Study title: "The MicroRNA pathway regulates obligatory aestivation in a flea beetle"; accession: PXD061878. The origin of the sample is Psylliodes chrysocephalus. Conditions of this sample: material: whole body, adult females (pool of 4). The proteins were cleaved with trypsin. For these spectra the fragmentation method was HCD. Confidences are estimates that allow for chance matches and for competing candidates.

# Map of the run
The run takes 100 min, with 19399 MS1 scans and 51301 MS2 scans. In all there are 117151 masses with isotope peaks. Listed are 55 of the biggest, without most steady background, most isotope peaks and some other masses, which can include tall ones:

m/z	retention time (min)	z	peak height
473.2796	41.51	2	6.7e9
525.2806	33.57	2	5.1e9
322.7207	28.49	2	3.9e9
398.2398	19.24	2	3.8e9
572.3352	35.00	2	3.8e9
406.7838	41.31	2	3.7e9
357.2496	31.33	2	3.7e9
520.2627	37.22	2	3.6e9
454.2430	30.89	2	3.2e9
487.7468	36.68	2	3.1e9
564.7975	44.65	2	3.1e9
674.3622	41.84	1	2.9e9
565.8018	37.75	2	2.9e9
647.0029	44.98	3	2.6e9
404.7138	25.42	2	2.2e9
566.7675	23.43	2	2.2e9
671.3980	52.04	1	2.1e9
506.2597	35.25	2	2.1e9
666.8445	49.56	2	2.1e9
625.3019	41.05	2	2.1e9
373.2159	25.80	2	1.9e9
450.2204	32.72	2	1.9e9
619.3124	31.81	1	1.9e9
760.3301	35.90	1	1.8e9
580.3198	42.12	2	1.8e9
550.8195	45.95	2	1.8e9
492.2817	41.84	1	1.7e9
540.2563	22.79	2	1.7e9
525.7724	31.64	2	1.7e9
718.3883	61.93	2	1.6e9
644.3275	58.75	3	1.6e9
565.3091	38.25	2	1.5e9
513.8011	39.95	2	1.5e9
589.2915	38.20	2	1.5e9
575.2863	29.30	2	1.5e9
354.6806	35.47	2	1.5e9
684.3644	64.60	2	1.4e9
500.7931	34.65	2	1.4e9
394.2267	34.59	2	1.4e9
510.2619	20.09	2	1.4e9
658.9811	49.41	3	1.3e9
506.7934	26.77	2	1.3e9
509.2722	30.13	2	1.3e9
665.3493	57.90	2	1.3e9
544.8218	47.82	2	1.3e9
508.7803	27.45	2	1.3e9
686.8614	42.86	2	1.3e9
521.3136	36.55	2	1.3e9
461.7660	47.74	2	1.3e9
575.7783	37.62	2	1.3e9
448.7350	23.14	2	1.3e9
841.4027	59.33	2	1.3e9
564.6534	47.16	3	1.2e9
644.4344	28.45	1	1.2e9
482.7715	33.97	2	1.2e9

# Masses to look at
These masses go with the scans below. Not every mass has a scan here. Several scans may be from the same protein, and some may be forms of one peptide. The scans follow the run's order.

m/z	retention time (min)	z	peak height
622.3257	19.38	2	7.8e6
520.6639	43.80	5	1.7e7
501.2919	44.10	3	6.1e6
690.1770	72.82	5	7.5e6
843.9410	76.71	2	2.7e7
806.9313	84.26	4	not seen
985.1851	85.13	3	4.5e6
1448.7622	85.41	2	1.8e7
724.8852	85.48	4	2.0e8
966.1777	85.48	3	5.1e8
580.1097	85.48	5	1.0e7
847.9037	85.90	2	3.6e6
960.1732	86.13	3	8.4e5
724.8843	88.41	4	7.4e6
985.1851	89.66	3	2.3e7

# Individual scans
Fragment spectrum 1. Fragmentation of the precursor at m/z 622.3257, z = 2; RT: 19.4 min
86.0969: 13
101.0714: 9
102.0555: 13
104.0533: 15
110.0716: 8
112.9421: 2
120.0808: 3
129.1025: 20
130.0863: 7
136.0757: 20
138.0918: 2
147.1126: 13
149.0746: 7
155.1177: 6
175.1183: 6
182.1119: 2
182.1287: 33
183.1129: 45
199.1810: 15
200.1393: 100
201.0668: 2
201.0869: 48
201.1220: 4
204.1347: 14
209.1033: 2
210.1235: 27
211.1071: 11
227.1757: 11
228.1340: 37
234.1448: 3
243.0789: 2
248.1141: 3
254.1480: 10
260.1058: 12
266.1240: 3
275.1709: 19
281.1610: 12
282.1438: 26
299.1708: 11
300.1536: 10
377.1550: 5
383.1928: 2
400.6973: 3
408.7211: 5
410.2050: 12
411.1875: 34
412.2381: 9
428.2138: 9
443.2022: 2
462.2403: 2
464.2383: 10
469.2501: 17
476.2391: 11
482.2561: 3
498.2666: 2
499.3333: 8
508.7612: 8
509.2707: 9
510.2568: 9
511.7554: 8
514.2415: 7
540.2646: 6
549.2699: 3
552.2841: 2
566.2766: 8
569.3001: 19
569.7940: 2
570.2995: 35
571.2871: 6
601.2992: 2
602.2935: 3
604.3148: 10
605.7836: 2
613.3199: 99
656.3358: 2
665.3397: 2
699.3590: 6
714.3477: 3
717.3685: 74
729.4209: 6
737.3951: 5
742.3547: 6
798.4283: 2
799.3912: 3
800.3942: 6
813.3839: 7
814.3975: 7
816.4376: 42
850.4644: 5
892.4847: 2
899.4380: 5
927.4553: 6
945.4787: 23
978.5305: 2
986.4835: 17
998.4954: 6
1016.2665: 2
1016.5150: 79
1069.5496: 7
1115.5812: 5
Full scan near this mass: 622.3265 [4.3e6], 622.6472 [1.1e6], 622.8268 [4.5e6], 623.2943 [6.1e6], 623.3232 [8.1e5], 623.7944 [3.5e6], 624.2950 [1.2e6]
Ion assignments:
147.1126	y_1
204.1347	y_2
275.1709	y_3
469.2501	y_5
570.2995	y_6
717.3685	y_7
816.4376	y_8
408.7211	y_8(2+)
945.4787	y_9
1016.5150	y_10
508.7612	y_10(2+)
1115.5812	y_11
228.1340	b_2
299.1708	b_3
428.2138	b_4
549.2699	b_11(2+)
129.1025	y_1-H2O
130.0863	y_1-NH3
552.2841	y_6-H2O
699.3590	y_7-H2O
798.4283	y_8-H2O
464.2383	y_9-H2O(2+)
998.4954	y_10-H2O
210.1235	b_2-H2O
211.1071	b_2-NH3
281.1610	b_3-H2O
282.1438	b_3-NH3
410.2050	b_4-H2O
411.1875	b_4-NH3
509.2707	b_5-H2O
510.2568	b_5-NH3
656.3358	b_6-H2O
476.2391	b_9-H2O(2+)
511.7554	b_10-H2O(2+)
540.2646	b_11-H2O(2+)
101.0714	a_1
200.1393	a_2
613.3199	prec-H2O(2+)
201.0869	int. AE
209.1033	int. HA
266.1240	int. GHA
300.1536	int. VAE
443.2022	int. FTGH
102.0555	E immonium
110.0716	H immonium
120.0808	F immonium
Possible peptides:
#1 QVAEVFTGHAGK, secure

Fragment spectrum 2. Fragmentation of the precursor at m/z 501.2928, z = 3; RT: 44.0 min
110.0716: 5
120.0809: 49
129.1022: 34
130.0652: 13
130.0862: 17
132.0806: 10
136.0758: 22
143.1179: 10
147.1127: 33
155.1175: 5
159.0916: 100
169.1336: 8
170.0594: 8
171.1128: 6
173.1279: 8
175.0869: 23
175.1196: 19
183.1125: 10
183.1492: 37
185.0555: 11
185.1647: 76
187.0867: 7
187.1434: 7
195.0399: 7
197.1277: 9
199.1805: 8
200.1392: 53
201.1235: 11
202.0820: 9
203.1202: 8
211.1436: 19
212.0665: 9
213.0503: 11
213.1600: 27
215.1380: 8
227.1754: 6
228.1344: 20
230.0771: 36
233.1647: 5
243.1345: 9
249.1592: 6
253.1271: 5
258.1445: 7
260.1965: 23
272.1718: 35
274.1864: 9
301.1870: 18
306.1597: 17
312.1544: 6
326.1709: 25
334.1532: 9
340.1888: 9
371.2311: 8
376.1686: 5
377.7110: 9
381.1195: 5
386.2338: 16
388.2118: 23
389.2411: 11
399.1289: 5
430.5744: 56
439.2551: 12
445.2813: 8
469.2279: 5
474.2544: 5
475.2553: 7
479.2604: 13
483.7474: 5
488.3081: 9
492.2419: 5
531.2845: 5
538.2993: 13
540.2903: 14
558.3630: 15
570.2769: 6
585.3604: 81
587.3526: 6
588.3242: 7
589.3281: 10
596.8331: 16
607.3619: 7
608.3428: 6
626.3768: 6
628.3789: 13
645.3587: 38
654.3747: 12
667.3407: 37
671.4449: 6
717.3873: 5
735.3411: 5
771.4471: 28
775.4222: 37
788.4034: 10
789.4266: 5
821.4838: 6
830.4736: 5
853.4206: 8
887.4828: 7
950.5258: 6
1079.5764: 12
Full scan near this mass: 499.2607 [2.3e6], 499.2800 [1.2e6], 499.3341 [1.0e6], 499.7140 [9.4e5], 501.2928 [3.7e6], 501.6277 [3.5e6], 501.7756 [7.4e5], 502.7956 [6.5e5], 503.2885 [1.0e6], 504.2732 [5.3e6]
Ion assignments:
147.1127	y_1
479.2604	y_4
607.3619	y_5
821.4838	y_7
950.5258	y_8
1079.5764	y_9
540.2903	y_9(2+)
596.8331	y_10(2+)
645.3587	y_11(2+)
430.5744	y_11(3+)
213.1600	b_2
129.1022	y_1-H2O
130.0862	y_1-NH3
258.1445	y_2-NH3
531.2845	y_9-H2O(2+)
588.3242	y_10-NH3(2+)
185.1647	a_2
340.1888	int. PLE
439.2551	int. VPLE
469.2279	int. PLEE
570.2769	int. PLEET
120.0809	F immonium
Possible peptides:
#1 LVPLEETIKGFQK, secure

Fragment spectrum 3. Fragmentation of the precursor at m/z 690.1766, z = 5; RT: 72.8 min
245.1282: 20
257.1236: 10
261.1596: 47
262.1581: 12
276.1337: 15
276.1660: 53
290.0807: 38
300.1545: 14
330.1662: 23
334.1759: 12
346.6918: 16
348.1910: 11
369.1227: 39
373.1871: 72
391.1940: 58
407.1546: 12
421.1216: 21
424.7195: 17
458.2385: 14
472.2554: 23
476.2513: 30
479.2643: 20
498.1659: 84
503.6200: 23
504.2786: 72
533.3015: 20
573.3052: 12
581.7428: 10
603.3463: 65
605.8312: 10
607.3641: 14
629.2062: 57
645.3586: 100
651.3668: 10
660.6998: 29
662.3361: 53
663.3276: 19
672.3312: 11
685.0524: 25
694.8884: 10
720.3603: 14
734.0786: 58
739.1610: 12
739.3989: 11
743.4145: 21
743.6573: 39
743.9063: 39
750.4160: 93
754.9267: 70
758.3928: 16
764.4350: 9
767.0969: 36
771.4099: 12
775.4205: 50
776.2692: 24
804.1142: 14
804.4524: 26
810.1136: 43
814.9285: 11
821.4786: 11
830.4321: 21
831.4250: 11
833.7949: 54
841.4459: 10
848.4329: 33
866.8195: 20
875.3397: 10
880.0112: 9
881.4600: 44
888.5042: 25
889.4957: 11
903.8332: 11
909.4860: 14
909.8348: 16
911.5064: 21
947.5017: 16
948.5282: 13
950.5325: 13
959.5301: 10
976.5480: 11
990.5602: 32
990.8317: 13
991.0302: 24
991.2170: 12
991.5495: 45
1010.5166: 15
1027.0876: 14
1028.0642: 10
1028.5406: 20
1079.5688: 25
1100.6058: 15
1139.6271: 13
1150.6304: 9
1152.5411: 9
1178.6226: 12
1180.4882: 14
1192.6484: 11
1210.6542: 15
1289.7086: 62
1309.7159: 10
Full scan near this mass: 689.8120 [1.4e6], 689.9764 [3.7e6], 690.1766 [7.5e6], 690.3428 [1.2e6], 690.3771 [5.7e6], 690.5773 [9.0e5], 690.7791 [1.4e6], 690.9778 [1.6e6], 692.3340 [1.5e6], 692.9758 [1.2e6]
Ion assignments:
479.2643	y_4
607.3641	y_5
821.4786	y_7
950.5325	y_8
1079.5688	y_9
1192.6484	y_10
1289.7086	y_11
645.3586	y_11(2+)
694.8884	y_12(2+)
976.5480	y_18(2+)
651.3668	y_18(3+)
1027.0876	y_19(2+)
685.0524	y_19(3+)
1100.6058	y_20(2+)
734.0786	y_20(3+)
767.0969	y_21(3+)
810.1136	y_22(3+)
833.7949	y_23(3+)
866.8195	y_24(3+)
261.1596	b_2
348.1910	b_3
476.2513	b_4
573.3052	b_5
720.3603	b_6
848.4329	b_7
947.5017	b_8
909.4860	b_25(3+)
804.4524	y_7-NH3
458.2385	b_4-H2O
830.4321	b_7-H2O
300.1545	int. VAE
373.1871	int. QPF
472.2554	int. PFQV
672.3312	int. PFQVAE
Possible peptides:
#1 FLSQPFQVAEVFTGHAGKLVPLEETIKGFQK with an M+1 precursor, secure

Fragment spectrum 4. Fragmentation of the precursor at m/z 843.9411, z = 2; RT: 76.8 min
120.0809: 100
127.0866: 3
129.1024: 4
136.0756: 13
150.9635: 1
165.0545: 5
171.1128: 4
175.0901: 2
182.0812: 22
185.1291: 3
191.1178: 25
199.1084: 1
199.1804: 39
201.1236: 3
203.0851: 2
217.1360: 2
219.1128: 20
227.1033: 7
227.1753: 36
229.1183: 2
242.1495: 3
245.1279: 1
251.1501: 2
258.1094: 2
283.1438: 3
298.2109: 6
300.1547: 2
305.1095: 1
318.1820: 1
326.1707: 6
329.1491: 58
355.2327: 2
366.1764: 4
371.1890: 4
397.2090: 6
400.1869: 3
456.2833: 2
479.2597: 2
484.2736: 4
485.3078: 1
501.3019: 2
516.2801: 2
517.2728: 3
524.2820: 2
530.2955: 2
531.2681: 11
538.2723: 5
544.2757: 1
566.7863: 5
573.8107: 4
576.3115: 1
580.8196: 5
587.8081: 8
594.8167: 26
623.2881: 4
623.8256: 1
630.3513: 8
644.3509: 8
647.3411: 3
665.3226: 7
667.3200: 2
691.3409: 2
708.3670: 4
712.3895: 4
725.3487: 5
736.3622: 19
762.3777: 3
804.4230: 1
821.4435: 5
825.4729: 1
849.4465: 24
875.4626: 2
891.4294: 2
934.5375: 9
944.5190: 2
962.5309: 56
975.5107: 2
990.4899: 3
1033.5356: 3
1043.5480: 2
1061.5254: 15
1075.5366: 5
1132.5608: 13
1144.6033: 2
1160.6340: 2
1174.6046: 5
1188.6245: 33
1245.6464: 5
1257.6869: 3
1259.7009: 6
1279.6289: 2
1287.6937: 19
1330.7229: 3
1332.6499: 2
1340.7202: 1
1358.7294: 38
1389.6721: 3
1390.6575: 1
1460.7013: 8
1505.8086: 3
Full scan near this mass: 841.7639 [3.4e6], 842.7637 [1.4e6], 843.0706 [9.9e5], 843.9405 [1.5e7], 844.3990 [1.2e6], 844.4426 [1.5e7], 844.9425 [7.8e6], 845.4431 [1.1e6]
Ion assignments:
182.0812	y_1
329.1491	y_2
400.1869	y_3
725.3487	y_6
1332.6499	y_11
1389.6721	y_12
1460.7013	y_13
227.1753	b_2
298.2109	b_3
355.2327	b_4
484.2736	b_5
712.3895	b_7
849.4465	b_8
962.5309	b_9
530.2955	b_10(2+)
1188.6245	b_11
594.8167	b_11(2+)
1287.6937	b_12
644.3509	b_12(2+)
1358.7294	b_13
1505.8086	b_14
944.5190	b_9-H2O
1340.7202	b_13-H2O
199.1804	a_2
456.2833	a_5
934.5375	a_9
1160.6340	a_11
1259.7009	a_12
171.1128	int. VA
185.1291	int. LA
191.1178	int. AF-CO
199.1084	int. PE-CO
201.1236	int. LD-CO
219.1128	int. AF
227.1033	int. PE
229.1183	int. LD
242.1495	int. LAG
251.1501	int. HL
258.1094	int. AGE
300.1547	int. GEL
318.1820	int. VAF
326.1707	int. PEV
366.1764	int. LDH
397.2090	int. PEVA
479.2597	int. LDHL
544.2757	int. PEVAF
120.0809	F immonium
136.0756	Y immonium
Possible peptides:
#1 ILAGELDHLPEVAFY, secure

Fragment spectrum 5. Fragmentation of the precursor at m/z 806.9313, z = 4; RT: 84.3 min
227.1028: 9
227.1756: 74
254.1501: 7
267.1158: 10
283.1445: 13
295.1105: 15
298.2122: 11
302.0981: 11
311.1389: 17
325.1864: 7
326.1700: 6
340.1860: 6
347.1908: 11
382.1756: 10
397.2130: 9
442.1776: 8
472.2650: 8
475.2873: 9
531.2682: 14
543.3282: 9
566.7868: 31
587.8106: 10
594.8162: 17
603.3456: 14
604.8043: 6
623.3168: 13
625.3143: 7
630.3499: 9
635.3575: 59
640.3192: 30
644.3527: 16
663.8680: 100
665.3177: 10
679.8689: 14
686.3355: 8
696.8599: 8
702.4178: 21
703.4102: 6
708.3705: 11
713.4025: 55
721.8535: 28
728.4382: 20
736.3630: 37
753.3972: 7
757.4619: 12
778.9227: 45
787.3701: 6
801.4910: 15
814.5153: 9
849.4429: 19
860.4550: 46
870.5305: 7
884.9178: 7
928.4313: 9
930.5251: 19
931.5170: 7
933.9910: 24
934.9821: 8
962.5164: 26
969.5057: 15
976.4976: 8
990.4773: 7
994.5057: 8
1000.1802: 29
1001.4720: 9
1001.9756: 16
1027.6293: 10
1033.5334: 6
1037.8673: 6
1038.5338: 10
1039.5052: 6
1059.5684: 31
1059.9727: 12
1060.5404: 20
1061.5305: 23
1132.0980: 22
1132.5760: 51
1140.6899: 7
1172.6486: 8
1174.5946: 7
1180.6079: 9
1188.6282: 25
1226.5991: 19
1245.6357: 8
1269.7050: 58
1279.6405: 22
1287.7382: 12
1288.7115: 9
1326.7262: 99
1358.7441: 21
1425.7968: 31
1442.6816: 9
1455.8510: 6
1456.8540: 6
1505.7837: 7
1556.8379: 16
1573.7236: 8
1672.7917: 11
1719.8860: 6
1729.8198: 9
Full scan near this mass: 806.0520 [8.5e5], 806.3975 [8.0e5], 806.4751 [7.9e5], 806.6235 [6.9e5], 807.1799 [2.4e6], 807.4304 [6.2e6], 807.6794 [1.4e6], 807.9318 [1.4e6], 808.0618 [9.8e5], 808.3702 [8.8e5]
Relative to scan 4, this peptide measures about 1537.83 Da heavier. Shared peaks include that scan's b_3, b_8, b_9, b_11, b_11(2+), b_12(2+), b_13 and b_14. Moved by the same mass: that scan's y_1 to 1719.8860 (y_15 here).
Ion assignments:
347.1908	y_3
475.2873	y_4
603.3456	y_5
702.4178	y_6
801.4910	y_7
930.5251	y_8
1172.6486	y_10
1269.7050	y_11
635.3575	y_11(2+)
1326.7262	y_12
663.8680	y_12(2+)
1425.7968	y_13
713.4025	y_13(2+)
1556.8379	y_14
778.9227	y_14(2+)
1719.8860	y_15
860.4550	y_15(2+)
933.9910	y_16(2+)
969.5057	y_17(2+)
1132.0980	y_20(2+)
976.4976	y_26(3+)
1000.1802	y_27(3+)
1037.8673	y_28(3+)
227.1756	b_2
298.2122	b_3
849.4429	b_8
962.5164	b_9
1059.5684	b_10
1188.6282	b_11
594.8162	b_11(2+)
644.3527	b_12(2+)
1358.7441	b_13
679.8689	b_13(2+)
1505.7837	b_14
753.3972	b_14(2+)
227.1028	int. PE
254.1501	int. VGP
267.1158	int. YM-CO
283.1445	int. FY-CO
295.1105	int. YM
311.1389	int. FY
326.1700	int. PEV
340.1860	int. LPE
382.1756	int. AFY
442.1776	int. FYM
Possible peptides:
#1 ILAGELDHLPEVAFYMVGPIEEVVQKAEK, secure

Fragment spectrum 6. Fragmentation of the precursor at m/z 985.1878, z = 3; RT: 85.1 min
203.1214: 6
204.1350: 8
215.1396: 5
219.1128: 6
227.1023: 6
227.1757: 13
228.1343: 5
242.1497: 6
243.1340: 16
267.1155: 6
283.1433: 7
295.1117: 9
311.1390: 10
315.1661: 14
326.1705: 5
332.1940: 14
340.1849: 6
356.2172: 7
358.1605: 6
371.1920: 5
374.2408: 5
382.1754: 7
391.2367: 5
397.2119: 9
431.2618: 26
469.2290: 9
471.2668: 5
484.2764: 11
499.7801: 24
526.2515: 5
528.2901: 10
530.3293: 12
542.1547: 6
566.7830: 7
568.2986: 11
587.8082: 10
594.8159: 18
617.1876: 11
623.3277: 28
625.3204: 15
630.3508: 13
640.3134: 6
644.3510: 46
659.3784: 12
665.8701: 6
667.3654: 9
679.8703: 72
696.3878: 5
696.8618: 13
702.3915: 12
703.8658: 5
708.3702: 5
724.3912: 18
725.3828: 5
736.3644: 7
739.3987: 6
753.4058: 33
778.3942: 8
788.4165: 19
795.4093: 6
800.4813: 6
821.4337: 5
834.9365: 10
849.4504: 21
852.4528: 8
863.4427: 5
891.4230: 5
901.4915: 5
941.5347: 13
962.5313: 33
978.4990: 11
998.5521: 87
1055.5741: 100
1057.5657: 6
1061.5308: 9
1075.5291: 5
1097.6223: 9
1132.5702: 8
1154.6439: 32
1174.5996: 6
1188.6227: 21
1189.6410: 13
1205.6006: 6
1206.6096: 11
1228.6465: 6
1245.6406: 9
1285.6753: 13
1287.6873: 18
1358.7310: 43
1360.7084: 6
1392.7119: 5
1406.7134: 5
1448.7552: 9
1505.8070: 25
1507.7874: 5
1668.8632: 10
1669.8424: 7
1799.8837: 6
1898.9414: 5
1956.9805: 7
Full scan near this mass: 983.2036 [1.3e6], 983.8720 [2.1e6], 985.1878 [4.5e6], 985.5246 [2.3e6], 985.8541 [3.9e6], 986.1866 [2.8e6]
Ion assignments: none made
Possible peptides: no confident match

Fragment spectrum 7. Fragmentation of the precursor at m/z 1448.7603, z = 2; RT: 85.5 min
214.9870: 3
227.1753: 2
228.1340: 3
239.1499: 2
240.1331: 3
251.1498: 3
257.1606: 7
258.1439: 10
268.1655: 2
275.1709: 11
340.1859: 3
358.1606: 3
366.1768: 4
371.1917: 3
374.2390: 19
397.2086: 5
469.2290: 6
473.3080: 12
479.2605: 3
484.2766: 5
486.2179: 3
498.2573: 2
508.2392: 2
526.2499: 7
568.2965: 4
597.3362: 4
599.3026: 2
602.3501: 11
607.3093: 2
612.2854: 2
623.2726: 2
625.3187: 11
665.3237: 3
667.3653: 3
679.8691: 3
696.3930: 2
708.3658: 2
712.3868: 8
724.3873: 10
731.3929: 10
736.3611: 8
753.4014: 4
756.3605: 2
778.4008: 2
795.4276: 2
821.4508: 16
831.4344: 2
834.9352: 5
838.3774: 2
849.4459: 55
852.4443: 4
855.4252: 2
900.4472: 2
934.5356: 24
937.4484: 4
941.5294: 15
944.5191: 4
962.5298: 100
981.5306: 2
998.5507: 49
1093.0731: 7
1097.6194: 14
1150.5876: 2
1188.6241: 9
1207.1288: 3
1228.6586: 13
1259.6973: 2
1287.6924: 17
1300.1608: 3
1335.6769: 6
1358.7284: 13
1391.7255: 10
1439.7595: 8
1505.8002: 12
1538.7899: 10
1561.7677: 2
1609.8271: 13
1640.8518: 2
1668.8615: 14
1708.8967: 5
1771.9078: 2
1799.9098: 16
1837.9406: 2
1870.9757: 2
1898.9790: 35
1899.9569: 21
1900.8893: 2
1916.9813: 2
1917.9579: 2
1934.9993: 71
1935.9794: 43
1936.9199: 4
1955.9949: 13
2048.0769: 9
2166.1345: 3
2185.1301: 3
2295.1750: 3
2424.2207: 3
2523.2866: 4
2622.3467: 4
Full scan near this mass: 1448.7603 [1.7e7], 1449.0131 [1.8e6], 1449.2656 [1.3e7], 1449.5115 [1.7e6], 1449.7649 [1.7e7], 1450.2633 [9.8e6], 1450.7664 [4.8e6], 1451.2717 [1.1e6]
Relative to scan 5, the neutral mass is about 328.19 Da lighter. Shared peaks include that scan's b_2, b_8, b_9, b_11, b_13, b_13(2+), b_14 and b_14(2+). Shifted by that mass: that scan's y_7 to 473.3080 (y_4 here), y_11 to 941.5294 (y_8 here), y_12 to 998.5507 (y_9 here), y_13 to 1097.6194 (y_10 here), y_14 to 1228.6586 (y_11 here).
Ion assignments:
275.1709	y_2
374.2390	y_3
473.3080	y_4
602.3501	y_5
731.3929	y_6
941.5294	y_8
998.5507	y_9
1097.6194	y_10
1228.6586	y_11
1391.7255	y_12
1538.7899	y_13
1609.8271	y_14
1708.8967	y_15
1837.9406	y_16
1934.9993	y_17
2048.0769	y_18
2185.1301	y_19
1093.0731	y_19(2+)
1150.5876	y_20(2+)
1207.1288	y_21(2+)
1300.1608	y_23(2+)
1335.6769	y_24(2+)
227.1753	b_2
484.2766	b_5
712.3868	b_7
849.4459	b_8
962.5298	b_9
1188.6241	b_11
1287.6924	b_12
1358.7284	b_13
679.8691	b_13(2+)
1505.8002	b_14
753.4014	b_14(2+)
1668.8615	b_15
834.9352	b_15(2+)
1799.9098	b_16
900.4472	b_16(2+)
1898.9790	b_17
1955.9949	b_18
2166.1345	b_20
2295.1750	b_21
2424.2207	b_22
2523.2866	b_23
2622.3467	b_24
257.1606	y_2-H2O
258.1439	y_2-NH3
981.5306	y_9-NH3
1916.9813	y_17-H2O
1917.9579	y_17-NH3
831.4344	b_8-H2O
944.5191	b_9-H2O
821.4508	a_8
934.5356	a_9
1259.6973	a_12
1771.9078	a_16
1870.9757	a_17
1439.7595	prec-H2O(2+)
228.1340	int. VQ
251.1498	int. HL
268.1655	int. GPI
340.1859	int. LPE
358.1606	int. ELD
366.1768	int. LDH
371.1917	int. LAGE
397.2086	int. PEVA
469.2290	int. PIEE
479.2605	int. LDHL
568.2965	int. PIEEV
667.3653	int. PIEEVV
Possible peptides:
#1 ILAGELDHLPEVAFYMVGPIEEVVQK, secure

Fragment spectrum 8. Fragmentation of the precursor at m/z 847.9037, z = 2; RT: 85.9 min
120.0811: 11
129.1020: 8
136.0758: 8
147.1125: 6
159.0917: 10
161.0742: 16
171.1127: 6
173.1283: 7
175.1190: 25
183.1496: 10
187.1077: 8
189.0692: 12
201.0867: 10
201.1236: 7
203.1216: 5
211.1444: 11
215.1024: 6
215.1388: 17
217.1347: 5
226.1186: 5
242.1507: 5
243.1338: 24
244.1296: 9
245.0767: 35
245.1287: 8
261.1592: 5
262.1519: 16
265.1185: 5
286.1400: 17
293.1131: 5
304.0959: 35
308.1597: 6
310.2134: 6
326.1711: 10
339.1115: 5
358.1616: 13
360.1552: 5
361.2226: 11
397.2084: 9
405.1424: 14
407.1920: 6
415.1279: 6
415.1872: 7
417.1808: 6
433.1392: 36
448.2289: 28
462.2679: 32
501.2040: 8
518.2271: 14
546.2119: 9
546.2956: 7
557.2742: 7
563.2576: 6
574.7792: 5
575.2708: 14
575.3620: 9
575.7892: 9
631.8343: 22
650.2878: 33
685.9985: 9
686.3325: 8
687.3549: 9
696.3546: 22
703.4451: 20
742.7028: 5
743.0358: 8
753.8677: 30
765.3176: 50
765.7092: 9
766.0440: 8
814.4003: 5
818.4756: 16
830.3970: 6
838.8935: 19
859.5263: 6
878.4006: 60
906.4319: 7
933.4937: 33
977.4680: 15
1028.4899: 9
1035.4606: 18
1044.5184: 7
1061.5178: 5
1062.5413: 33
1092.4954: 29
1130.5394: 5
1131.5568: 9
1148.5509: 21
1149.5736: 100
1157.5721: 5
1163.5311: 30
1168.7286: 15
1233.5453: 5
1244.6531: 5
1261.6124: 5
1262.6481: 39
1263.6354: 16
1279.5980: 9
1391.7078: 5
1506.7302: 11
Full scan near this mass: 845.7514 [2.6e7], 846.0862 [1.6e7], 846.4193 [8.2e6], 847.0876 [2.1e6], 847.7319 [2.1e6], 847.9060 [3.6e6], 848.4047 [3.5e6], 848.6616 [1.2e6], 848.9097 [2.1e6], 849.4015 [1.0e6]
Ion assignments:
175.1190	y_1
262.1519	y_2
361.2226	y_3
462.2679	y_4
703.4451	y_6
818.4756	y_7
933.4937	y_8
1062.5413	y_9
1149.5736	y_10
1262.6481	y_11
631.8343	y_11(2+)
1391.7078	y_12
696.3546	y_12(2+)
1506.7302	y_13
753.8677	y_13(2+)
189.0692	b_2
304.0959	b_3
433.1392	b_4
1233.5453	b_11
245.1287	y_2-NH3
1131.5568	y_10-H2O
1244.6531	y_11-H2O
687.3549	y_12-H2O(2+)
415.1279	b_4-H2O
161.0742	a_2
405.1424	a_4
838.8935	prec-H2O(2+)
173.1283	int. LS-CO
187.1077	int. VS
201.1236	int. LS
215.1388	int. LT
243.1338	int. EL
244.1296	int. DK
245.0767	int. DE
358.1616	int. DEL
Possible peptides:
#1 GMDELSEDDKLTVSR, secure

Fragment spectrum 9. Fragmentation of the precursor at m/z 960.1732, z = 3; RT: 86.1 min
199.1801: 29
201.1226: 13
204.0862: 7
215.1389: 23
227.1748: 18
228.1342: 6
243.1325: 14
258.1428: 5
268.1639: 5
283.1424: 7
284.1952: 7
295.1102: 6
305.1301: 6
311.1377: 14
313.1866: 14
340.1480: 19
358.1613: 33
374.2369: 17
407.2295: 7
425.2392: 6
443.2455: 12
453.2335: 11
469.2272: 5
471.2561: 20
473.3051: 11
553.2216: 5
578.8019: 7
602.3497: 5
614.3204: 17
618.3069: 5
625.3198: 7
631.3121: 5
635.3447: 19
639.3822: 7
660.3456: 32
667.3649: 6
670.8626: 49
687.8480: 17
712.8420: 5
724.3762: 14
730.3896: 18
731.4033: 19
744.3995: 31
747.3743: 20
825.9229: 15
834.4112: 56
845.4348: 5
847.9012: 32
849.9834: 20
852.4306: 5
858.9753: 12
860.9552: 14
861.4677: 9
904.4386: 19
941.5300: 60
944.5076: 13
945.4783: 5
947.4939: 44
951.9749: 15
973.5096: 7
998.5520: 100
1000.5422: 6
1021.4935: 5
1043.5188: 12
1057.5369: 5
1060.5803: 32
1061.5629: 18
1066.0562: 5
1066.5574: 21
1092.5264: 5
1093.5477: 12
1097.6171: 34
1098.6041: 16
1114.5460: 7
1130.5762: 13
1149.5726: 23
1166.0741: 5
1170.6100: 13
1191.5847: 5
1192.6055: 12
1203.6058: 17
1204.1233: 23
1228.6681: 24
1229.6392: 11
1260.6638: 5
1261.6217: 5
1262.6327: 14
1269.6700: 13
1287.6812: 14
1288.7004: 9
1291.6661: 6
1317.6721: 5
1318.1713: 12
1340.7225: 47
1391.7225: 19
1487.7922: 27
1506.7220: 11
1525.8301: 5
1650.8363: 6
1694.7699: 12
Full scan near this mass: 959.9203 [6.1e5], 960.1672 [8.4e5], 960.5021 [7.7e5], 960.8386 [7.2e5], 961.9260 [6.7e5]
Relative to scan 7, the neutral mass is about 18.01 Da lighter. Recurring here: that scan's y_4, y_5, y_6, y_8, y_9, y_10, y_11 and y_12. Shifted by that mass, divided by the ion's charge: scan 7's b_9 to 944.5076, b_11 to 1170.6100, b_12 to 1269.6700, b_13 to 1340.7225, b_13(2+) to 670.8626.
Ion assignments:
374.2369	y_3
473.3051	y_4
602.3497	y_5
731.4033	y_6
941.5300	y_8
998.5520	y_9
1097.6171	y_10
1228.6681	y_11
1391.7225	y_12
1262.6327	y_22(2+)
227.1748	b_2
944.5076	b_9
1170.6100	b_11
1269.6700	b_12
635.3447	b_12(2+)
1340.7225	b_13
670.8626	b_13(2+)
1487.7922	b_14
744.3995	b_14(2+)
1650.8363	b_15
825.9229	b_15(2+)
1203.6058	b_22(2+)
258.1428	y_2-NH3
687.8480	y_12-NH3(2+)
1317.6721	y_24-H2O(2+)
1318.1713	y_24-NH3(2+)
199.1801	a_2
215.1389	int. EL-CO
228.1342	int. VQ
243.1325	int. EL
268.1639	int. GPI
283.1424	int. FY-CO
295.1102	int. YM
311.1377	int. FY
340.1480	int. ELD[Dehydrated]
358.1613	int. EEV
469.2272	int. PIEE
667.3649	int. PIEEVV
Possible peptides:
#1 ILAGELD[Dehydrated]HLPEVAFYMVGPIEEVVQK, favoured
#2 ILAGE[Dehydrated]LDHLPEVAFYMVGPIEEVVQK, outside chance

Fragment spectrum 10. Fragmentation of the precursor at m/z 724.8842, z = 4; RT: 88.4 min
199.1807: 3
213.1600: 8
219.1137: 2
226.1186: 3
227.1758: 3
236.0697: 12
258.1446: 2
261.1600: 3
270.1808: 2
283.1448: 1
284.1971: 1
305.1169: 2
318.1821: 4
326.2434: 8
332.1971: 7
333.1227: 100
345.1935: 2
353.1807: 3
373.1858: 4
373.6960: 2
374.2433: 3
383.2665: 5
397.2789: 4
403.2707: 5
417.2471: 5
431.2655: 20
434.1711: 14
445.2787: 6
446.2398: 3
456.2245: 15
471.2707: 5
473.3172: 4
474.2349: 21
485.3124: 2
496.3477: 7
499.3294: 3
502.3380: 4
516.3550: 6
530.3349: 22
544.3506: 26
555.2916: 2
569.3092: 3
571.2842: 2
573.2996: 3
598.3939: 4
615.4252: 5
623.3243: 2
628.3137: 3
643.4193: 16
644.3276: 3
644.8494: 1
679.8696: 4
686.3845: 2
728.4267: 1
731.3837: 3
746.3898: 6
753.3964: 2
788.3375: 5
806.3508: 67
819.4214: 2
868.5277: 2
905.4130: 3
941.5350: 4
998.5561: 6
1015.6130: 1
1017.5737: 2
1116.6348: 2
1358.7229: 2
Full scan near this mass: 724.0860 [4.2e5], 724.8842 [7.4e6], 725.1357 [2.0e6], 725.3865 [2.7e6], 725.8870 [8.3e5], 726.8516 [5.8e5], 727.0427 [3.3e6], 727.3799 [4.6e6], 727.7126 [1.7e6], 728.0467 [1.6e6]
Same neutral mass as scan 7, in a different charge state, but 3 min later. The peaks in common include scan 7's b_13, b_13(2+), b_14(2+), y_3, y_4, y_6, y_8 and y_9.
Ion assignments:
374.2433	y_3
473.3172	y_4
731.3837	y_6
941.5350	y_8
471.2707	y_8(2+)
998.5561	y_9
227.1758	b_2
1358.7229	b_13
679.8696	b_13(2+)
753.3964	b_14(2+)
258.1446	y_2-NH3
199.1807	a_2
Possible peptides:
#1 ILAGELDHLPEVAFYMVGPIEEVVQK, probable

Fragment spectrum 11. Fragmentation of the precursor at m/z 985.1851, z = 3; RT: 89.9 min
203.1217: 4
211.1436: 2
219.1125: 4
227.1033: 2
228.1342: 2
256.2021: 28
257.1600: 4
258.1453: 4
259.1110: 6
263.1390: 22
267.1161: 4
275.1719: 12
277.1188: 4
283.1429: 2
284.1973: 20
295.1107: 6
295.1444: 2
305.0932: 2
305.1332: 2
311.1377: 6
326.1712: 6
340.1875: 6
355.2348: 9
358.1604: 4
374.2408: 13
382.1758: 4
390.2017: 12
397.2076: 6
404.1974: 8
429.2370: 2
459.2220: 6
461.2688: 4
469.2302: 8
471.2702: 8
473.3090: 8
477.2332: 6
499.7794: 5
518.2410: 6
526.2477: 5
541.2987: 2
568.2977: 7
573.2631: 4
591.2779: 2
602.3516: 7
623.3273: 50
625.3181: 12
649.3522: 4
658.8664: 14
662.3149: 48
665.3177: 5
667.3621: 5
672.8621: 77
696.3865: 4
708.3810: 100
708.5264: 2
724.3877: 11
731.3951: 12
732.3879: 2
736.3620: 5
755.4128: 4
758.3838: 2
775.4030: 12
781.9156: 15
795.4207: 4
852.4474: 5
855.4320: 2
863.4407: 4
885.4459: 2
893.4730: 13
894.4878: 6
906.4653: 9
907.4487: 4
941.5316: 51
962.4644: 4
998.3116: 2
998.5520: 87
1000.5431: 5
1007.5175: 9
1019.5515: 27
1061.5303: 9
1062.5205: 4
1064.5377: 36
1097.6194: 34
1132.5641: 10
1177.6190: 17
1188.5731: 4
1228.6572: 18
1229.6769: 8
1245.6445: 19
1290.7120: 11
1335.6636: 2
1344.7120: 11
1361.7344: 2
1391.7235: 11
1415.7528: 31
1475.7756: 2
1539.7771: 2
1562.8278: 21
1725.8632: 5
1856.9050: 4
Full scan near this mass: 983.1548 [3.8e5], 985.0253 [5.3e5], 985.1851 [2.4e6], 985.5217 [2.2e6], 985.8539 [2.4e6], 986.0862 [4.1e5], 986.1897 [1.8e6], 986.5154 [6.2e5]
Relative to scan 10, this peptide measures about 57.03 Da heavier. Shared peaks include that scan's y_3, y_4, y_6, y_8, y_8(2+) and y_9. Moved by the same mass, divided by the ion's charge: that scan's b_2 to 284.1973, b_13 to 1415.7528, b_13(2+) to 708.3810, b_14(2+) to 781.9156.
Ion assignments:
275.1719	y_2
374.2408	y_3
473.3090	y_4
602.3516	y_5
731.3951	y_6
941.5316	y_8
471.2702	y_8(2+)
998.5520	y_9
499.7794	y_9(2+)
1097.6194	y_10
1228.6572	y_11
1391.7235	y_12
284.1973	b_2
355.2348	b_3
541.2987	b_5
906.4653	b_8
1019.5515	b_9
1245.6445	b_11
623.3273	b_11(2+)
1344.7120	b_12
672.8621	b_12(2+)
1415.7528	b_13
708.3810	b_13(2+)
1562.8278	b_14
781.9156	b_14(2+)
863.4407	b_15(2+)
257.1600	y_2-H2O
258.1453	y_2-NH3
256.2021	a_2
211.1436	int. LP
219.1125	int. AF
227.1033	int. PE
228.1342	int. VQ
267.1161	int. YM-CO
283.1429	int. FY-CO
295.1107	int. YM
311.1377	int. FY
326.1712	int. PEV
340.1875	int. LPE
358.1604	int. ELD
382.1758	int. AFY
397.2076	int. PEVA
469.2302	int. PIEE
568.2977	int. PIEEV
667.3621	int. PIEEVV
Possible peptides:
#1 [Carbamidomethyl]-ILAGELDHLPEVAFYMVGPIEEVVQK, uncertain

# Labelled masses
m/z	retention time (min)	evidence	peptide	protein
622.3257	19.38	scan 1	QVAEVFTGHAGK	ATP synthase subunit beta (A0A9P0GE64)
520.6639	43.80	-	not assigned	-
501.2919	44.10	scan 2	LVPLEETIKGFQK	ATP synthase subunit beta (A0A9P0GE64)
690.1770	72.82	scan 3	FLSQPFQVAEVFTGHAGKLVPLEETIKGFQK with an M+1 precursor	ATP synthase subunit beta (A0A9P0GE64)
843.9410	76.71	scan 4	ILAGELDHLPEVAFY	ATP synthase subunit beta (A0A9P0GE64)
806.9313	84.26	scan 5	ILAGELDHLPEVAFYMVGPIEEVVQKAEK	ATP synthase subunit beta (A0A9P0GE64)
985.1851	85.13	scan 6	not assigned	-
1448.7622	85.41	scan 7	ILAGELDHLPEVAFYMVGPIEEVVQK	ATP synthase subunit beta (A0A9P0GE64)
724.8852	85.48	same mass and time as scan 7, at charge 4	ILAGELDHLPEVAFYMVGPIEEVVQK	ATP synthase subunit beta (A0A9P0GE64)
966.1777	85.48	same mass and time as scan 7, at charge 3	ILAGELDHLPEVAFYMVGPIEEVVQK	ATP synthase subunit beta (A0A9P0GE64)
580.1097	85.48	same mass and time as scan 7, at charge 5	ILAGELDHLPEVAFYMVGPIEEVVQK	ATP synthase subunit beta (A0A9P0GE64)
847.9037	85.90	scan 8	GMDELSEDDKLTVSR	ATP synthase subunit beta (A0A9P0GE64)
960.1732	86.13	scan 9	ILAGELD[Dehydrated]HLPEVAFYMVGPIEEVVQK (site uncertain)	ATP synthase subunit beta (A0A9P0GE64)
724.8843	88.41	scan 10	ILAGELDHLPEVAFYMVGPIEEVVQK	ATP synthase subunit beta (A0A9P0GE64)
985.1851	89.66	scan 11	[Carbamidomethyl]-ILAGELDHLPEVAFYMVGPIEEVVQK (uncertain)	ATP synthase subunit beta (A0A9P0GE64), if the peptide is right

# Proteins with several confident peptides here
- Scans 1, 2, 3, 4, 5, 7, 8, 9 and 10: 7 peptides of ATP synthase subunit beta (PSYICH_LOCUS10510, A0A9P0GE64). These scans cover residues 432-446 and 453-512 of its 517 residues. Scan 11 may belong here too.